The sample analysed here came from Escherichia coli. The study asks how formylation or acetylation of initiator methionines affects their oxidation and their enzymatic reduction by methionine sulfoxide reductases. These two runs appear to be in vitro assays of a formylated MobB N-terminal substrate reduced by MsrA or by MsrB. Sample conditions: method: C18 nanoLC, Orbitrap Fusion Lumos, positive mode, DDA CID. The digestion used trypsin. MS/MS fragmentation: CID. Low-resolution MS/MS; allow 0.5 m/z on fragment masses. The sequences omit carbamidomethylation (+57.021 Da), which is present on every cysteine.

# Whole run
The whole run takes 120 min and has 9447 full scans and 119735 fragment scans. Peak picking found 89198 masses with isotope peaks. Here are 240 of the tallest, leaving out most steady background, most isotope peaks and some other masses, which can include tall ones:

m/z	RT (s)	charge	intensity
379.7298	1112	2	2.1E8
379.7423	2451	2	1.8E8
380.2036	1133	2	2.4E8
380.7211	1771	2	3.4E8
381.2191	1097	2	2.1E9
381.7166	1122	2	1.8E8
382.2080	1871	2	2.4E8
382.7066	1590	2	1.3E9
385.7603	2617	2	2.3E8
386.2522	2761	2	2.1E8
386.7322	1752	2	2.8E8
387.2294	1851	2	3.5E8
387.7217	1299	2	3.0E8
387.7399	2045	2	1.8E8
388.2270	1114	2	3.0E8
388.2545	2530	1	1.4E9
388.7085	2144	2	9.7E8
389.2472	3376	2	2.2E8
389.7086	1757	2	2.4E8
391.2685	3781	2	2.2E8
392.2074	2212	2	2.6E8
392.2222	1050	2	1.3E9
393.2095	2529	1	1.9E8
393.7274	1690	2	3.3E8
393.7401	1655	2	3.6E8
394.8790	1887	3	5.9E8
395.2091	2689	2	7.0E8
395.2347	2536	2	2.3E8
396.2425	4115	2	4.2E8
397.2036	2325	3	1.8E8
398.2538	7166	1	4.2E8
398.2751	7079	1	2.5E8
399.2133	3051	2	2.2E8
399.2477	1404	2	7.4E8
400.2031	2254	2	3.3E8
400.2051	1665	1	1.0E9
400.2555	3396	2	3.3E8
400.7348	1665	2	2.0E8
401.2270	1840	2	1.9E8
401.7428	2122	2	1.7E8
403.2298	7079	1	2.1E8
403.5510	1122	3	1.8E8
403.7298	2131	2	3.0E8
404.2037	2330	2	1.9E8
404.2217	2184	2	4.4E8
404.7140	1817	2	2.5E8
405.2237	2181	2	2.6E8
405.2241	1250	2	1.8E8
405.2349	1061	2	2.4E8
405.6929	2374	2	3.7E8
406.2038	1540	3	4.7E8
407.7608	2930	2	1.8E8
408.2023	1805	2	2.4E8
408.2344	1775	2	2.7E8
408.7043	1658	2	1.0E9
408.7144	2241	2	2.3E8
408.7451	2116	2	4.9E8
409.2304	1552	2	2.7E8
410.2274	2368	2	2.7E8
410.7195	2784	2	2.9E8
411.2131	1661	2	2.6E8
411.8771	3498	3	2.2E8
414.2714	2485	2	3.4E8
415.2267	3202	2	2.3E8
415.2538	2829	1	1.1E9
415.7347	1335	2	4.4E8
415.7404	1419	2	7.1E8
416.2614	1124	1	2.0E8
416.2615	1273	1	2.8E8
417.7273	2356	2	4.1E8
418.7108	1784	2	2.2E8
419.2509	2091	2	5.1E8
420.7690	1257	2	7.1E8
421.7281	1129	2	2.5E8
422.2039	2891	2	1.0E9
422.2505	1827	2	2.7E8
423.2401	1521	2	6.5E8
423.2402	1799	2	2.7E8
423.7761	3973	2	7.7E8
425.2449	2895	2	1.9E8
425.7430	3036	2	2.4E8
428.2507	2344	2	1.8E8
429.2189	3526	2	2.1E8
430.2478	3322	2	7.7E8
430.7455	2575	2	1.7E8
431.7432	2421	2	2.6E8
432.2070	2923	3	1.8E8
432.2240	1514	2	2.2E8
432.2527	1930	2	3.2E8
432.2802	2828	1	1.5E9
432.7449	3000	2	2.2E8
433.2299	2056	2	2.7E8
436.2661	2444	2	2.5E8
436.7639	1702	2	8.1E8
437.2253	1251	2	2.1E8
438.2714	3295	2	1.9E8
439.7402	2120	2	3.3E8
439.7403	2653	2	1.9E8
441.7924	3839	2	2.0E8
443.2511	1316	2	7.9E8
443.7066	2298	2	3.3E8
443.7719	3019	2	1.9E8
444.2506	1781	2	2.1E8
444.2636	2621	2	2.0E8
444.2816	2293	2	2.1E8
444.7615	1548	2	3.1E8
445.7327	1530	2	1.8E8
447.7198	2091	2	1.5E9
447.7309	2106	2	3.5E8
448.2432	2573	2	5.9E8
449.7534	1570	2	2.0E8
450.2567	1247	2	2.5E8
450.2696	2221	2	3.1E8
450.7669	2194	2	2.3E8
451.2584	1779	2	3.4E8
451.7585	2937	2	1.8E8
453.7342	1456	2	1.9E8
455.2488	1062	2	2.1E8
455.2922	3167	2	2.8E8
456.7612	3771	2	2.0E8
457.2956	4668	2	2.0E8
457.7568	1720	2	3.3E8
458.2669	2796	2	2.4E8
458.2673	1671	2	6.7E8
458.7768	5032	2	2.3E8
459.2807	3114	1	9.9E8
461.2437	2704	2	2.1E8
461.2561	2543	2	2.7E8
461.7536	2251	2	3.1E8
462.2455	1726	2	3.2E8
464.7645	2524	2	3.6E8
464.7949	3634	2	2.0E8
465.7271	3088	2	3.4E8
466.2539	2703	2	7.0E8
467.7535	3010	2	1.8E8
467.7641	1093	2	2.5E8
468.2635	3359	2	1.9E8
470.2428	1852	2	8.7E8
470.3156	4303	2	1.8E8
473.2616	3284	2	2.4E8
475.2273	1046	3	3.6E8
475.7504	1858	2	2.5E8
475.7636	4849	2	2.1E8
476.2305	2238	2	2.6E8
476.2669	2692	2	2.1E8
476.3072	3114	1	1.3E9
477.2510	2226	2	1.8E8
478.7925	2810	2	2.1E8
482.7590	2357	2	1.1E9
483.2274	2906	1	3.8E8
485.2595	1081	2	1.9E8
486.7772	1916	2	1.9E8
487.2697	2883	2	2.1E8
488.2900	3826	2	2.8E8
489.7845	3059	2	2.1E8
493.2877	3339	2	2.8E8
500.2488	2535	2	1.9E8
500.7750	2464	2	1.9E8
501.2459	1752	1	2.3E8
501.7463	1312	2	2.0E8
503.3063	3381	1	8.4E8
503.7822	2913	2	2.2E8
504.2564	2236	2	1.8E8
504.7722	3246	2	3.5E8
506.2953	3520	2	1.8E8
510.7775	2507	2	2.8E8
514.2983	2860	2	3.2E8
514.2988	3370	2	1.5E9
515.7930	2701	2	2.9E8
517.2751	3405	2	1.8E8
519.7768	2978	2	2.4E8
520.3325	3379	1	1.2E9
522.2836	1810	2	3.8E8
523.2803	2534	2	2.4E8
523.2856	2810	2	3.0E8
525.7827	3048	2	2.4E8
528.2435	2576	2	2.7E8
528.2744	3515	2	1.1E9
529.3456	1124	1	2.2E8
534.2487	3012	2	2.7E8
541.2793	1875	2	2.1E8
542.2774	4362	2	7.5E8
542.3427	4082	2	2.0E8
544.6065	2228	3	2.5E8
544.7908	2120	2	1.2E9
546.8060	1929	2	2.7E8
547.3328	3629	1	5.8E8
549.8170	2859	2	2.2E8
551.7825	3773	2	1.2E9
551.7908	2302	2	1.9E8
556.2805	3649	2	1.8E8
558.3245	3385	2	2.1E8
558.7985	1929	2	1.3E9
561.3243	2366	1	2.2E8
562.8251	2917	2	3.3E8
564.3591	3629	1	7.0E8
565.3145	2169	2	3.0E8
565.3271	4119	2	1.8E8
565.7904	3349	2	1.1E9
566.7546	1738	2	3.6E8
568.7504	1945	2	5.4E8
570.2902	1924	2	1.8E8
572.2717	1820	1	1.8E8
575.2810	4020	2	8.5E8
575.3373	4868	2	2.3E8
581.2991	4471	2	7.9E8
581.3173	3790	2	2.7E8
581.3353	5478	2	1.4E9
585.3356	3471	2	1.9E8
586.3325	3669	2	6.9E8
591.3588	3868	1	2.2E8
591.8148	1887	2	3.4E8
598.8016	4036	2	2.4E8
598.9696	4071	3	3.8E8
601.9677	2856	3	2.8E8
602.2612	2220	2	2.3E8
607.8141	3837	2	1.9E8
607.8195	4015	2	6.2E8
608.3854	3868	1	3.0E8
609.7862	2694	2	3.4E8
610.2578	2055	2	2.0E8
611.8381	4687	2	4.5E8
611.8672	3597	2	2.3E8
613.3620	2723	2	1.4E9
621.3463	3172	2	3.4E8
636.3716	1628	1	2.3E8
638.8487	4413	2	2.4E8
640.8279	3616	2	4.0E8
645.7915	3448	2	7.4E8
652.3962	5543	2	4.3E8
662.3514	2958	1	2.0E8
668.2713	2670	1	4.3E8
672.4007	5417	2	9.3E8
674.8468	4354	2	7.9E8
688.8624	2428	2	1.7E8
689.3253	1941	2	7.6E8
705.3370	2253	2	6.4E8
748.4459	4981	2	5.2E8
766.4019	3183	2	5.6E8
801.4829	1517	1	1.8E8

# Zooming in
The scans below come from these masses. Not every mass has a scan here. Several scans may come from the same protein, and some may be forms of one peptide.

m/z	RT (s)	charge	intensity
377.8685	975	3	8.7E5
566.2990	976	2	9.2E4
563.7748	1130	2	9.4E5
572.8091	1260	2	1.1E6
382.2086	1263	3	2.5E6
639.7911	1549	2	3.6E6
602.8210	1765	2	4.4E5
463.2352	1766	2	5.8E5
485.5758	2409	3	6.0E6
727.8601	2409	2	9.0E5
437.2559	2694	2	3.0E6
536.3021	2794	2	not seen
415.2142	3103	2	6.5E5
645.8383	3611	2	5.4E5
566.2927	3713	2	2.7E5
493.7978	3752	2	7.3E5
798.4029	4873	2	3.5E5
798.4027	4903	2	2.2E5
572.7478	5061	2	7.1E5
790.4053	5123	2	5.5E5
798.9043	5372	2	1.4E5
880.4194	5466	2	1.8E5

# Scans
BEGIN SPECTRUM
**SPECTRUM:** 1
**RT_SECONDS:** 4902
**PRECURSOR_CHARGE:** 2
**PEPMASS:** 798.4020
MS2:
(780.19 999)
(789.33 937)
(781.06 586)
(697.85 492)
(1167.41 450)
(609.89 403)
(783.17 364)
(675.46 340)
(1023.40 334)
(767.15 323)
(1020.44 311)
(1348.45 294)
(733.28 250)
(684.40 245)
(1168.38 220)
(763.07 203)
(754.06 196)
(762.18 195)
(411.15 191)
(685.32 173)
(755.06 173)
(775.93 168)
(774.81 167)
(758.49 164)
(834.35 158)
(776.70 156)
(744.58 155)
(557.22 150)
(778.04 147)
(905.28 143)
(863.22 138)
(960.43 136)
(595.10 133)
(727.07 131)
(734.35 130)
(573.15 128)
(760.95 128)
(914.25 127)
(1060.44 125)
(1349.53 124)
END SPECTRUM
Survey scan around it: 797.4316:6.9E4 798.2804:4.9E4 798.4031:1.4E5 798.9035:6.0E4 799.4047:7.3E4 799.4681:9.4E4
Best hit: DLTVFDATCP(+15.99)LVTK
P(correct): 70%
Also possible: anything else, 30%
From: 4-hydroxy-3-methylbut-2-enyl diphosphate reductase (ispH, P62625), if the peptide is right
What each peak is:
411.15,b4-H2O
573.15,y5
684.40,y12^2
733.28,y6
734.35,y6 M+1
762.18,b7
789.33,precursor-H2O^2
834.35,y7
863.22,b8
905.28,y8
1020.44,y9
1023.40,b9
1167.41,y10
1168.38,y10 M+1
1348.45,b12
1349.53,b12 M+1

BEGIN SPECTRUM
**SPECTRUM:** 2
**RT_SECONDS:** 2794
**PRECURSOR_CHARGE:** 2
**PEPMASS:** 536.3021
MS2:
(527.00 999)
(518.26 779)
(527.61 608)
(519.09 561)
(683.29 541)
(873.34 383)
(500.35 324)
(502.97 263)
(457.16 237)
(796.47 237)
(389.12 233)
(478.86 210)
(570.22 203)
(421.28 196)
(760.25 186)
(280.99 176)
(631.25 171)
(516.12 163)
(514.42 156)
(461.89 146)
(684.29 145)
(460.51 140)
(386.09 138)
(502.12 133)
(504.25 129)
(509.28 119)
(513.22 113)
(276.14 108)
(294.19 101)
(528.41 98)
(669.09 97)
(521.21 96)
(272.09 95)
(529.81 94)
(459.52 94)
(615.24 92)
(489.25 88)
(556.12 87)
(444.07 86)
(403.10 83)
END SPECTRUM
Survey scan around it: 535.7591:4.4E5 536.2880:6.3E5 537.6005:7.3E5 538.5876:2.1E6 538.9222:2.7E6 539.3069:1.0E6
Best hit: M(+15.99)QILLANPR
P(correct): 99%
Also possible: none
From: 4-hydroxy-3-methylbut-2-enyl diphosphate reductase (ispH, P62625)
What each peak is:
272.09,y2
276.14,b2
386.09,y3
389.12,b3
457.16,y4
502.12,b4
527.00,precursor-H2O^2
570.22,y5
615.24,b5
683.29,y6
684.29,y6 M+1
796.47,y7

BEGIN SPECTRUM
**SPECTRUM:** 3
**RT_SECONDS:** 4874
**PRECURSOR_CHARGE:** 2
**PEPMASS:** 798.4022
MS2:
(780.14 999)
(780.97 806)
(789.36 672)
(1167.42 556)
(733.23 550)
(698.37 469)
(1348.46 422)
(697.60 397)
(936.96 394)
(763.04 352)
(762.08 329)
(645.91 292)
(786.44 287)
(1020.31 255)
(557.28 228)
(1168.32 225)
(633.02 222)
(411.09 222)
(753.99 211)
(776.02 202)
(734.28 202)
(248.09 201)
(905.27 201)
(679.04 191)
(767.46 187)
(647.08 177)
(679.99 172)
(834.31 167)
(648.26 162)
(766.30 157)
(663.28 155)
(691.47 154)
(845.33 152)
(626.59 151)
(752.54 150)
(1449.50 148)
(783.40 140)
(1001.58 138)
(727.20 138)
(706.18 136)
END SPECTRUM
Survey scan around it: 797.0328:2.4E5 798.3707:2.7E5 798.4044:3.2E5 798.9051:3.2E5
Best hit: DLTVFDATCP(+15.99)LVTK
P(correct): 70%
Also possible: anything else, 30%
From: 4-hydroxy-3-methylbut-2-enyl diphosphate reductase (ispH, P62625), if the peptide is right
What each peak is:
248.09,y2
411.09,b4-H2O
733.23,y6
734.28,y6 M+1
762.08,b7
789.36,precursor-H2O^2
834.31,y7
845.33,b8-H2O
905.27,y8
1020.31,y9
1167.42,y10
1168.32,y10 M+1
1348.46,b12
1449.50,b13

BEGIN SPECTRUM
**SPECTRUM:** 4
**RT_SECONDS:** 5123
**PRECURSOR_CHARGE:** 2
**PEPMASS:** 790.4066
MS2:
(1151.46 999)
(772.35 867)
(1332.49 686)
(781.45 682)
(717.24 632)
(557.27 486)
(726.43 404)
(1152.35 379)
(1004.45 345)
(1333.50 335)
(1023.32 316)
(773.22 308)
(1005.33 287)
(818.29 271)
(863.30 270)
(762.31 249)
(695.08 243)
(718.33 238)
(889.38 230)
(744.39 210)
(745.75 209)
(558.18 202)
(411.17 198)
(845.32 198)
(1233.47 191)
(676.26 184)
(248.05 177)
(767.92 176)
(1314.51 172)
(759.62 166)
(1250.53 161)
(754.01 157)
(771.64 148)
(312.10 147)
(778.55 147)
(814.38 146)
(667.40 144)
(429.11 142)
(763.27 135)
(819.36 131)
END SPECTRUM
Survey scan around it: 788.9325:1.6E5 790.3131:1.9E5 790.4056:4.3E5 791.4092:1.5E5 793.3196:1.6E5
Best hit: DLTVFDATCPLVTK
P(correct): 99%
Also possible: none
From: 4-hydroxy-3-methylbut-2-enyl diphosphate reductase (ispH, P62625)
What each peak is:
248.05,y2
312.10,b3-H2O
411.17,b4-H2O
429.11,b4
557.27,y5
667.40,y12-H2O^2
676.26,y12^2
717.24,y6
718.33,y6 M+1
762.31,b7
763.27,b7 M+1
781.45,precursor-H2O^2
818.29,y7
819.36,y7 M+1
845.32,b8-H2O
863.30,b8
889.38,y8
1004.45,y9
1023.32,b9
1151.46,y10
1152.35,y10 M+1
1233.47,b11
1250.53,y11
1314.51,b12-H2O
1332.49,b12
1333.50,b12 M+1

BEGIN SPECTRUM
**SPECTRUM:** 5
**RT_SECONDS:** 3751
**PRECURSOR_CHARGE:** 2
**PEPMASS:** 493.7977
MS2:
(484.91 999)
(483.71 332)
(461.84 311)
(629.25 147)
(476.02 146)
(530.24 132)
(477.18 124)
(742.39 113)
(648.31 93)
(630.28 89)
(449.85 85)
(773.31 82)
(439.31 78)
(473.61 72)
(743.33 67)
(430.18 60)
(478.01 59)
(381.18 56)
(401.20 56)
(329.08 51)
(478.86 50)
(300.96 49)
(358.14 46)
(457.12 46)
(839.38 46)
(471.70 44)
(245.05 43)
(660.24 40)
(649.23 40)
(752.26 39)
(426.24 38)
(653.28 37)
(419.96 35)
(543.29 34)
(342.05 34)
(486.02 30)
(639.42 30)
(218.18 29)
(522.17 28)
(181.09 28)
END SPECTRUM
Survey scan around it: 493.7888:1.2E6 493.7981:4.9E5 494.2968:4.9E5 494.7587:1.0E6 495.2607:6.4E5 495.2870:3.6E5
Best hit: QDLSLLVAK
P(correct): 99%
Also possible: none
From: Uncharacterized HTH-type transcriptional regulator YgbI (ygbI, P52598)
What each peak is:
218.18,y2
329.08,a3
426.24,b4-H2O
430.18,y4
484.91,precursor-H2O^2
543.29,y5
653.28,b6-NH3
752.26,b7-NH3

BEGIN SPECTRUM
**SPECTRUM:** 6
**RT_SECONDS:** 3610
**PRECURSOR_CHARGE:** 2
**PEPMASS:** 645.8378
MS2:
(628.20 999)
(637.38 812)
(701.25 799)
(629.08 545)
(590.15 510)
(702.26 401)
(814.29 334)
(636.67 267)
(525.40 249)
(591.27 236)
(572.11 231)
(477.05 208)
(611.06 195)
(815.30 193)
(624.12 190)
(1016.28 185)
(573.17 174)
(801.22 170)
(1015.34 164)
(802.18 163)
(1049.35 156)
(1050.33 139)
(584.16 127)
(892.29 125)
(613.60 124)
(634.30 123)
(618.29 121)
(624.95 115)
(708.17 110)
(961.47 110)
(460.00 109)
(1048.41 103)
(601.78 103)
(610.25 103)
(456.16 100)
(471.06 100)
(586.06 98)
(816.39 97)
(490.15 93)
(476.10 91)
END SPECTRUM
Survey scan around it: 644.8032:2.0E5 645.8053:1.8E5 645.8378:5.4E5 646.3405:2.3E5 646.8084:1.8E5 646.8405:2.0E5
Best hit: no confident match

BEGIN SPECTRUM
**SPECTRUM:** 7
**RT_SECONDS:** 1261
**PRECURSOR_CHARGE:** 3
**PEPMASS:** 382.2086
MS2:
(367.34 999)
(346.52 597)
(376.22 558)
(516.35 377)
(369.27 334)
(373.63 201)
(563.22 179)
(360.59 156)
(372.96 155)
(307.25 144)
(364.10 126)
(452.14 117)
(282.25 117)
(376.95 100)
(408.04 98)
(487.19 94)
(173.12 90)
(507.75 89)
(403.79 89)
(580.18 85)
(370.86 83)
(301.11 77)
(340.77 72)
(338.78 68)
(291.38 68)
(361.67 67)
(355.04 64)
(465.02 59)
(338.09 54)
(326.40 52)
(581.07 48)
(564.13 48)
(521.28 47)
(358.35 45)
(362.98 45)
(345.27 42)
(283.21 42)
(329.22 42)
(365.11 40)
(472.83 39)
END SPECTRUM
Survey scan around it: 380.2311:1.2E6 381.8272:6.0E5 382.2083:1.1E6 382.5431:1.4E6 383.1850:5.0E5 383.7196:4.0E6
Best hit: LSHVQQAYAK
P(correct): 99%
Also possible: none
From: Xanthine dehydrogenase iron-sulfur-binding subunit (xdhC, Q8X6C4)
What each peak is:
173.12,a2
338.09,b3
364.10,y3-NH3
365.11,y3-NH3 M+1
376.22,precursor-H2O^3
452.14,y4
472.83,y8^2
516.35,y9^2
580.18,y5

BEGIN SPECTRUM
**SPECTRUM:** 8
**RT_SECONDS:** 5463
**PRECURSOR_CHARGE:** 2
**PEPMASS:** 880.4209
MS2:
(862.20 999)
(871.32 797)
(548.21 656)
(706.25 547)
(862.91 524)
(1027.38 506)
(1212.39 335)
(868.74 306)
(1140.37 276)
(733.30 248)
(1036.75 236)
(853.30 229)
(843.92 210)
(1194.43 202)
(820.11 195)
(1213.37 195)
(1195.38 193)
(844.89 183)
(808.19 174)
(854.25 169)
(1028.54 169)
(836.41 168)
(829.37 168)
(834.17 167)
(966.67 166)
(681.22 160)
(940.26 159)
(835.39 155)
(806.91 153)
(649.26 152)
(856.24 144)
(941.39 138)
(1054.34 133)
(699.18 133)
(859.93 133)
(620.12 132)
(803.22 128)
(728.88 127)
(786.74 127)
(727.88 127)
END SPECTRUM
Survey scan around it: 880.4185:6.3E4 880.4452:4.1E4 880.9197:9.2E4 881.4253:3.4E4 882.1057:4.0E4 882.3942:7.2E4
Best hit: M(+31.99)NQTLLSSFGTPFER
P(correct): 85%
Also possible: anything else, 15%
From: 3,4-dihydroxy-2-butanone 4-phosphate synthase (ribB, P0A7J1)
What each peak is:
548.21,y4
620.12,b5
649.26,y5
706.25,y6
733.30,b6
803.22,b7-NH3
853.30,y7
871.32,precursor-H2O^2
940.26,y8
1027.38,y9
1028.54,y9 M+1
1054.34,b9
1140.37,y10
1194.43,b11-H2O
1212.39,b11
1213.37,b11 M+1

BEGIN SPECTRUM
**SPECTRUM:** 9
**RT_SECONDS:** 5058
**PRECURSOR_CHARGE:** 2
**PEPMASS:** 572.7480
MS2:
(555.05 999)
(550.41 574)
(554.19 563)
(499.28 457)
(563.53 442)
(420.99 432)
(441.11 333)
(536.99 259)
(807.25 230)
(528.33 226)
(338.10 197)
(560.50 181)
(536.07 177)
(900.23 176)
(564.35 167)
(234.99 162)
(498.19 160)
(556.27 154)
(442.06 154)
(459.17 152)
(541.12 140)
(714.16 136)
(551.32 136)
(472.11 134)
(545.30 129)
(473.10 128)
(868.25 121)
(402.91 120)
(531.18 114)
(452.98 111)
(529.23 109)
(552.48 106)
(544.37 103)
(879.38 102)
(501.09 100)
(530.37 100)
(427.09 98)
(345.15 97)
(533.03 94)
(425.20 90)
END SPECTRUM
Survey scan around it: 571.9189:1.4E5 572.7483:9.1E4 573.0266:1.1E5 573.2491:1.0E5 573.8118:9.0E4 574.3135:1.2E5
Best hit: FPWNFDM(+31.99)R
P(correct): 90%
Also possible: none
From: Agmatinase (speB, P60652)
What each peak is:
338.10,y2
452.98,y3
499.28,y7^2
545.30,b4
563.53,precursor-H2O^2
714.16,y5
807.25,b6
900.23,y6

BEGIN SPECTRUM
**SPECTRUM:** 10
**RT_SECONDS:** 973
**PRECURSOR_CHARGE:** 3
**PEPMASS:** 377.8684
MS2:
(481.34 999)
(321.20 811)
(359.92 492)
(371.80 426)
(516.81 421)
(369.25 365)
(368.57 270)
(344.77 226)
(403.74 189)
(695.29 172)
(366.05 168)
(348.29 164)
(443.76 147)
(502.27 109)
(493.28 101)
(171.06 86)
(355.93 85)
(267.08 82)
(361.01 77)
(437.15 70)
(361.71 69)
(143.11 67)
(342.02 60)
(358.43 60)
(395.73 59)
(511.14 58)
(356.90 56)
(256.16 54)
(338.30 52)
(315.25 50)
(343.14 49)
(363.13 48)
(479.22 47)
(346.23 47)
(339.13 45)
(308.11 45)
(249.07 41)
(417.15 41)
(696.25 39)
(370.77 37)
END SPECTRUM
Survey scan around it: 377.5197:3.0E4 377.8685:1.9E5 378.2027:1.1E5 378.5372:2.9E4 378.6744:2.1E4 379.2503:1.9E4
Best hit: VAHEPSHQVK
P(correct): 99%
Also possible: none
From: Uncharacterized HTH-type transcriptional regulator YgbI (ygbI, P52598)
What each peak is:
143.11,a2
171.06,b2
256.16,y4^2
308.11,b3
321.20,y8^3
344.77,y9^3
348.29,y6^2
371.80,precursor-H2O^3
403.74,y7-H2O^2
437.15,b4
443.76,b8^2
481.34,y8^2
493.28,b9^2 or y4-H2O
511.14,y4
516.81,y9^2
695.29,y6
696.25,y6 M+1

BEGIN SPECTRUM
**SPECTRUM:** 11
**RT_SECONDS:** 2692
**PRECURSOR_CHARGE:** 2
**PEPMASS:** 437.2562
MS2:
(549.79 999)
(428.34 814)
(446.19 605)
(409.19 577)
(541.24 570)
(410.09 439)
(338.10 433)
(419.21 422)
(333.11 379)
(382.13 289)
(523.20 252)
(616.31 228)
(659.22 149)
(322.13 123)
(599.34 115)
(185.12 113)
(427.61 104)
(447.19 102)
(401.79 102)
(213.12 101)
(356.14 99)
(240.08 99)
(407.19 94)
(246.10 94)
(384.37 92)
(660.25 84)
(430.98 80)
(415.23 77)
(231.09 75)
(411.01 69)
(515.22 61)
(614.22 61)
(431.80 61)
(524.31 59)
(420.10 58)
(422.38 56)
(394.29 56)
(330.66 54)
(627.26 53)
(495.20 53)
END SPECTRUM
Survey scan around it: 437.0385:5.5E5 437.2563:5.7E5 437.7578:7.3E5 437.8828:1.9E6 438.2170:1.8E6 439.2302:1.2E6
Best hit: EQGLLSVK
P(correct): 80%
Also possible: anything else, 20%
From: Xanthine dehydrogenase iron-sulfur-binding subunit (xdhC, Q8X6C4), if the peptide is right
What each peak is:
240.08,b2-H2O
246.10,y2
333.11,y3
428.34,precursor-H2O^2
446.19,y4
447.19,y4 M+1
523.20,b5-H2O
541.24,b5
599.34,y6-NH3
616.31,y6

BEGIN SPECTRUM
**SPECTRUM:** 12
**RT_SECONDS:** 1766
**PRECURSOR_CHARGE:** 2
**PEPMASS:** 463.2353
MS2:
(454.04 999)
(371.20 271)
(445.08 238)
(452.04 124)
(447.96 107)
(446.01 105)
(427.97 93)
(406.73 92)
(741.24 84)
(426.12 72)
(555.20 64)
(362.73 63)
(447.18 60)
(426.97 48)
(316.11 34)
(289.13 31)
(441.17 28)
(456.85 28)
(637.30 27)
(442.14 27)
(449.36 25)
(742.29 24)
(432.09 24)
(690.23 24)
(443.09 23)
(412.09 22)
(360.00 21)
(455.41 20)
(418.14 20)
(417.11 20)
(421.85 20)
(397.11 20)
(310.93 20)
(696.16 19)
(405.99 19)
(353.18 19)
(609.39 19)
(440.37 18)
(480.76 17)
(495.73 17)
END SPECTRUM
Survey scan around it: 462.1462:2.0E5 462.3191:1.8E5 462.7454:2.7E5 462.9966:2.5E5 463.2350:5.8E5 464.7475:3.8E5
Best hit: LAWEHNR
P(correct): 98%
Also possible: none
From: Agmatinase (speB, P60652)
What each peak is:
289.13,y2
371.20,b3
406.73,y6^2
426.12,y3
454.04,precursor-H2O^2
555.20,y4
637.30,b5
741.24,y5
742.29,y5 M+1

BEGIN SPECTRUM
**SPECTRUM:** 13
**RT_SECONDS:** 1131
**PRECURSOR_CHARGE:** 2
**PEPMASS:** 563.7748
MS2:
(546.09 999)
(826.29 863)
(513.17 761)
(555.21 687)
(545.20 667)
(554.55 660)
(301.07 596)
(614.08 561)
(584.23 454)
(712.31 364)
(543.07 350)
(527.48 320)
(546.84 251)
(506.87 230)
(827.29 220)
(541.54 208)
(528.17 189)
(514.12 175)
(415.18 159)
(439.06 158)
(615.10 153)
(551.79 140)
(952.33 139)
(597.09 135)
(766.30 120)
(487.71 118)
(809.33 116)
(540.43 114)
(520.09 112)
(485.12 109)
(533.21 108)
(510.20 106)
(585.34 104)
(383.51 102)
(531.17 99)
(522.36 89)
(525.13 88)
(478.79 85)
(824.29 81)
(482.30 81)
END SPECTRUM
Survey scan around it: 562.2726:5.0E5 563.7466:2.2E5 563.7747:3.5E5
Best hit: M(+31.99)HNQAPIQR
P(correct): 90%
Also possible: none
From: 4-hydroxy-3-methylbut-2-en-1-yl diphosphate synthase (flavodoxin) (ispG, P62622)
What each peak is:
301.07,b2
415.18,b3
482.30,y8^2
513.17,y4
514.12,y4 M+1
525.13,b4-H2O
543.07,b4
555.21,precursor-H2O^2
584.23,y5
585.34,y5 M+1
597.09,b5-NH3
614.08,b5
615.10,b5 M+1
712.31,y6
809.33,y7-NH3
824.29,b7
826.29,y7
827.29,y7 M+1
952.33,b8

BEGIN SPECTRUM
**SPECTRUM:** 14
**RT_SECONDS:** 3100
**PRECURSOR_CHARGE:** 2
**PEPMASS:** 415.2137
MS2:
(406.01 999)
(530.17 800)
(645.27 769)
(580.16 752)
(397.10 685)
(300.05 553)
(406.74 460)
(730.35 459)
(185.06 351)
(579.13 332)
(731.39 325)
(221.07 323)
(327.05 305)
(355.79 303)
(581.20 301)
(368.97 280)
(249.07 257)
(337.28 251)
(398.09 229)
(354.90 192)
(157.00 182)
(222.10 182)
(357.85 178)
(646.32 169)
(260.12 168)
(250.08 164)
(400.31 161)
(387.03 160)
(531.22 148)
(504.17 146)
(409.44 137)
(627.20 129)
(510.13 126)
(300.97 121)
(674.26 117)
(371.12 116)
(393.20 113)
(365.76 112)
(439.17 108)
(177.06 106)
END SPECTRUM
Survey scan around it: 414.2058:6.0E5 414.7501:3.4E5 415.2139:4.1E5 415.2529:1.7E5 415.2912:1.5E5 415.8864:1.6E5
Best hit: no confident match

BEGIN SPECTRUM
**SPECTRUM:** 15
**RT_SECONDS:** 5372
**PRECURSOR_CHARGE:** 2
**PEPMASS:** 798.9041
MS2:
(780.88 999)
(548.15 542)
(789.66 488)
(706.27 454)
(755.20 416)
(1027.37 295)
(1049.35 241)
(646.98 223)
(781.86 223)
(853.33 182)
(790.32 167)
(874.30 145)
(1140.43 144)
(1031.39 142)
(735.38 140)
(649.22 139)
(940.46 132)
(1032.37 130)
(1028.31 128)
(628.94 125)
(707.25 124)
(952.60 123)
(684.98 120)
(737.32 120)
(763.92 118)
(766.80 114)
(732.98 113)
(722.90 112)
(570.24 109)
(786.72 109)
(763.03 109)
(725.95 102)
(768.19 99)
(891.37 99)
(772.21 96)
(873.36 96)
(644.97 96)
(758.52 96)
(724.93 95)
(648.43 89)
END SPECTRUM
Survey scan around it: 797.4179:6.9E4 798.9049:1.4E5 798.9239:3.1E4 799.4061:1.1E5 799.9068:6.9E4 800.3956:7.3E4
Against scan 8, this peptide measures about 163.03 Da lighter. The peaks in common include scan 8's y4, y5, y6, y7, y8, y9 and y10. Shifted by that mass: scan 8's b6 to 570.24 (b5 here), b9 to 891.37 (b8 here), b11 to 1049.35 (b10 here).
Best hit: NQTLLSSFGTPFER
P(correct): 99%
Also possible: none
From: 3,4-dihydroxy-2-butanone 4-phosphate synthase (ribB, P0A7J1)
What each peak is:
548.15,y4
570.24,b5
649.22,y5
706.27,y6
707.25,y6 M+1
789.66,precursor-H2O^2
853.33,y7
873.36,b8-H2O
874.30,b8-NH3
891.37,b8
940.46,y8
1027.37,y9
1028.31,y9 M+1
1031.39,b10-H2O
1049.35,b10
1140.43,y10

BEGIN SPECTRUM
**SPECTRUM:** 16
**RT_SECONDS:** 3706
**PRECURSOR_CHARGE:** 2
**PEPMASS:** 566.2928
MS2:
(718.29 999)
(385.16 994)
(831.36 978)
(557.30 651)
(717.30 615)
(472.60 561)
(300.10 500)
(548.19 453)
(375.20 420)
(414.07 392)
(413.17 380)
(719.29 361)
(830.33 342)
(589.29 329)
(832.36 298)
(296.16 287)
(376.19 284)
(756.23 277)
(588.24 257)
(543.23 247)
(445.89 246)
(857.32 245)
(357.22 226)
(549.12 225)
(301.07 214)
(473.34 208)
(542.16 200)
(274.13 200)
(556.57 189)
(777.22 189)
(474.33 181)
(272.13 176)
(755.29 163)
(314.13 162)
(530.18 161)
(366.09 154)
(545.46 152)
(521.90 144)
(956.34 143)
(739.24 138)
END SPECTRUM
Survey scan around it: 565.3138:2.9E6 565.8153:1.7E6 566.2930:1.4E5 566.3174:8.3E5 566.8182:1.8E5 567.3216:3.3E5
Best hit: no confident match

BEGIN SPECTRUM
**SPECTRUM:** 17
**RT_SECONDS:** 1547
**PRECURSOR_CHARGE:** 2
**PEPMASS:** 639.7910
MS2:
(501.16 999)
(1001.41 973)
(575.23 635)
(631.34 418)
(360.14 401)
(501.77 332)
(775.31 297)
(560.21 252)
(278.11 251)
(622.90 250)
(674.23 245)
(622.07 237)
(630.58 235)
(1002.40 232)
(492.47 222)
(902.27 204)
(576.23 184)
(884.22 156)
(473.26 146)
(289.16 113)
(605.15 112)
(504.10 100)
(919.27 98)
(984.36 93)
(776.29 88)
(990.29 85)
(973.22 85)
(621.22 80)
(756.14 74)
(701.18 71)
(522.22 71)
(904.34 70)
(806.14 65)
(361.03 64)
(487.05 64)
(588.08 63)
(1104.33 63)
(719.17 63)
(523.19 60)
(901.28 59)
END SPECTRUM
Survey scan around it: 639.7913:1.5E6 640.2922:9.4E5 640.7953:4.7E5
Best hit: M(+31.99)NPETNSIANR
P(correct): 85%
Also possible: anything else, 15%
From: NADH-quinone oxidoreductase subunit A (nuoA, P0AFC5)
What each peak is:
278.11,b2
289.16,y2
360.14,y3
361.03,y3 M+1
473.26,y4
487.05,b4-NH3
501.16,y9^2
504.10,b4
560.21,y5
588.08,b5-NH3
605.15,b5
630.58,precursor-H2O^2
674.23,y6
701.18,b6-H2O
719.17,b6
775.31,y7
776.29,y7 M+1
806.14,b7
901.28,b8-H2O
902.27,b8-NH3
904.34,y8
919.27,b8
984.36,y9-NH3
990.29,b9
1001.41,y9
1002.40,y9 M+1
1104.33,b10

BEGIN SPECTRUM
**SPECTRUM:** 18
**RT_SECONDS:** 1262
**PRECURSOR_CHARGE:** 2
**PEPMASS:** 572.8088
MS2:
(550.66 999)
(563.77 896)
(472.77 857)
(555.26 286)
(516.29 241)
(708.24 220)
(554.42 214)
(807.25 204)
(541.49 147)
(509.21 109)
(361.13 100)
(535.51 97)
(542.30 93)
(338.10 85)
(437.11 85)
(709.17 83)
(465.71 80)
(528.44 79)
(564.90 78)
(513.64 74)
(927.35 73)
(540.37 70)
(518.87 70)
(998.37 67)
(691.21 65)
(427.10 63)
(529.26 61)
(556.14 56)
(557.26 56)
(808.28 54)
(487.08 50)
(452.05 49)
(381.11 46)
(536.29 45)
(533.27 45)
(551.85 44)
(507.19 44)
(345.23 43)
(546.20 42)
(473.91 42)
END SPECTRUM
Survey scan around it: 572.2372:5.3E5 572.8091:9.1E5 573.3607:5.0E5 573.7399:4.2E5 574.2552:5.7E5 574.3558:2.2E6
Same neutral mass as scan 7, in a different charge state and at about the same time. Recurring here: that scan's b3, y4, y8^2 and y9^2.
Best hit: LSHVQQAYAK
P(correct): 99%
Also possible: none
From: Xanthine dehydrogenase iron-sulfur-binding subunit (xdhC, Q8X6C4)
What each peak is:
338.10,b3
381.11,y3
437.11,b4
452.05,y4
472.77,y8^2
516.29,y9^2
563.77,precursor-H2O^2
691.21,y6-NH3
708.24,y6
709.17,y6 M+1
807.25,y7
808.28,y7 M+1
998.37,b9

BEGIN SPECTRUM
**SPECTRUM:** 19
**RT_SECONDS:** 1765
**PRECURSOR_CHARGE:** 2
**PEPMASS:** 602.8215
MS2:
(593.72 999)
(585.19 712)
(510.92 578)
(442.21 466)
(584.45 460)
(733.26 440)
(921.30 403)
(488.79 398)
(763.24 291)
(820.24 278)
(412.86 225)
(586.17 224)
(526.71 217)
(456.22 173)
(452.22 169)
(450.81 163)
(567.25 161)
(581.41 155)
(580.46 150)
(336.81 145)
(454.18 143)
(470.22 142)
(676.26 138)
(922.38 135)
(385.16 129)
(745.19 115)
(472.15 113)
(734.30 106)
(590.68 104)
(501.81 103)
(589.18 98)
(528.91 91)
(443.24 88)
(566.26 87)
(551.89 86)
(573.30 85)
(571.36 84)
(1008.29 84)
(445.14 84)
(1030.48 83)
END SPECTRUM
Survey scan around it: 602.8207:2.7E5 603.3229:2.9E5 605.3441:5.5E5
Best hit: AIVTSGSM(+15.99)PVAR
P(correct): 99%
Also possible: none
From: Hexitol phosphatase A (hxpA, P77625)
What each peak is:
385.16,b4
442.21,y4
443.24,y4 M+1
454.18,b5-H2O
472.15,b5
510.92,y10^2
567.25,y11^2
589.18,y5
593.72,precursor-H2O^2
676.26,y6
733.26,y7
734.30,y7 M+1
745.19,b8-H2O
763.24,b8
820.24,y8
921.30,y9
922.38,y9 M+1
1030.48,b11

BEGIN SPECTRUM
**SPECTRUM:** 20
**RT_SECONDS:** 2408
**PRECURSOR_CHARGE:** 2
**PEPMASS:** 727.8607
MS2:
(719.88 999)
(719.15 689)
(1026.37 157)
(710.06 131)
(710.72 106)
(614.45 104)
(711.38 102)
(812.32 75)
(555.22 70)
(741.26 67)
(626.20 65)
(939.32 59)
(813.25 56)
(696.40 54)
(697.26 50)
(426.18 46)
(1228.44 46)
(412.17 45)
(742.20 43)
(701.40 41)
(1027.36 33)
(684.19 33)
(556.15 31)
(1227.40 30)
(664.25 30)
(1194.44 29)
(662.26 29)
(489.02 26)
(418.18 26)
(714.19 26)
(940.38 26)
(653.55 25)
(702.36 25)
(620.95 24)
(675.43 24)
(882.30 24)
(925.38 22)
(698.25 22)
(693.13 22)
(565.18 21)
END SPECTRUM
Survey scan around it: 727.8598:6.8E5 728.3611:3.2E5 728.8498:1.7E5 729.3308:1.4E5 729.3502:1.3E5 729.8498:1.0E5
Against scan 12, this peptide measures about 529.25 Da heavier. The peaks in common include that scan's y3, y4 and y5.
Best hit: QVSTNLAWEHNR
P(correct): 98%
Also possible: none
From: Agmatinase (speB, P60652)
What each peak is:
426.18,y3
555.22,y4
556.15,y4 M+1
614.45,y10^2
626.20,b6-NH3
696.40,b7-H2O
714.19,b7
719.15,precursor-H2O^2
741.26,y5
812.32,y6
882.30,b8-H2O
925.38,y7

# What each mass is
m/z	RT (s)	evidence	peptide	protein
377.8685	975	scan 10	VAHEPSHQVK	ygbI
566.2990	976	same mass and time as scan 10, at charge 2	VAHEPSHQVK	ygbI
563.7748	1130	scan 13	M(+31.99)HNQAPIQR	ispG
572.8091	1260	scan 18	LSHVQQAYAK	xdhC
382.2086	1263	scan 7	LSHVQQAYAK	xdhC
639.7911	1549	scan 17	M(+31.99)NPETNSIANR	nuoA
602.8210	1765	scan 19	AIVTSGSM(+15.99)PVAR	hxpA
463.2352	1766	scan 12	LAWEHNR	speB
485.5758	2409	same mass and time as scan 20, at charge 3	QVSTNLAWEHNR	speB
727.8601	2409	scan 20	QVSTNLAWEHNR	speB
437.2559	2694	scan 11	EQGLLSVK (uncertain)	xdhC, if the peptide is right
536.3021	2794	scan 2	M(+15.99)QILLANPR	ispH
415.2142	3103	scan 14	no label	-
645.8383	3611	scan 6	no label	-
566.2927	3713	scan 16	no label	-
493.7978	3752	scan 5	QDLSLLVAK	ygbI
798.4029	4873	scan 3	DLTVFDATCP(+15.99)LVTK (uncertain)	ispH, if the peptide is right
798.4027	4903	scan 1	DLTVFDATCP(+15.99)LVTK (uncertain)	ispH, if the peptide is right
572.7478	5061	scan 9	FPWNFDM(+31.99)R	speB
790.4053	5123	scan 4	DLTVFDATCPLVTK	ispH
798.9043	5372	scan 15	NQTLLSSFGTPFER	ribB
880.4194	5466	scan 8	M(+31.99)NQTLLSSFGTPFER	ribB

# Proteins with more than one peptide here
- Scans 2 and 4: 2 peptides of 4-hydroxy-3-methylbut-2-enyl diphosphate reductase (ispH, P62625). These scans cover residues 1-9 and 88-101 of its 316 residues. Scans 1 and 3 may belong here too.
- Scans 5 and 10: 2 peptides of Uncharacterized HTH-type transcriptional regulator YgbI (ygbI, P52598). These scans cover residues 62-71 and 245-253 of its 255 residues.
- Scans 8 and 15: 2 peptides of 3,4-dihydroxy-2-butanone 4-phosphate synthase (ribB, P0A7J1). These scans cover residues 1-15 of its 217 residues.
- Scans 9, 12 and 20: 3 peptides of Agmatinase (speB, P60652). These scans cover residues 61-80 of its 306 residues.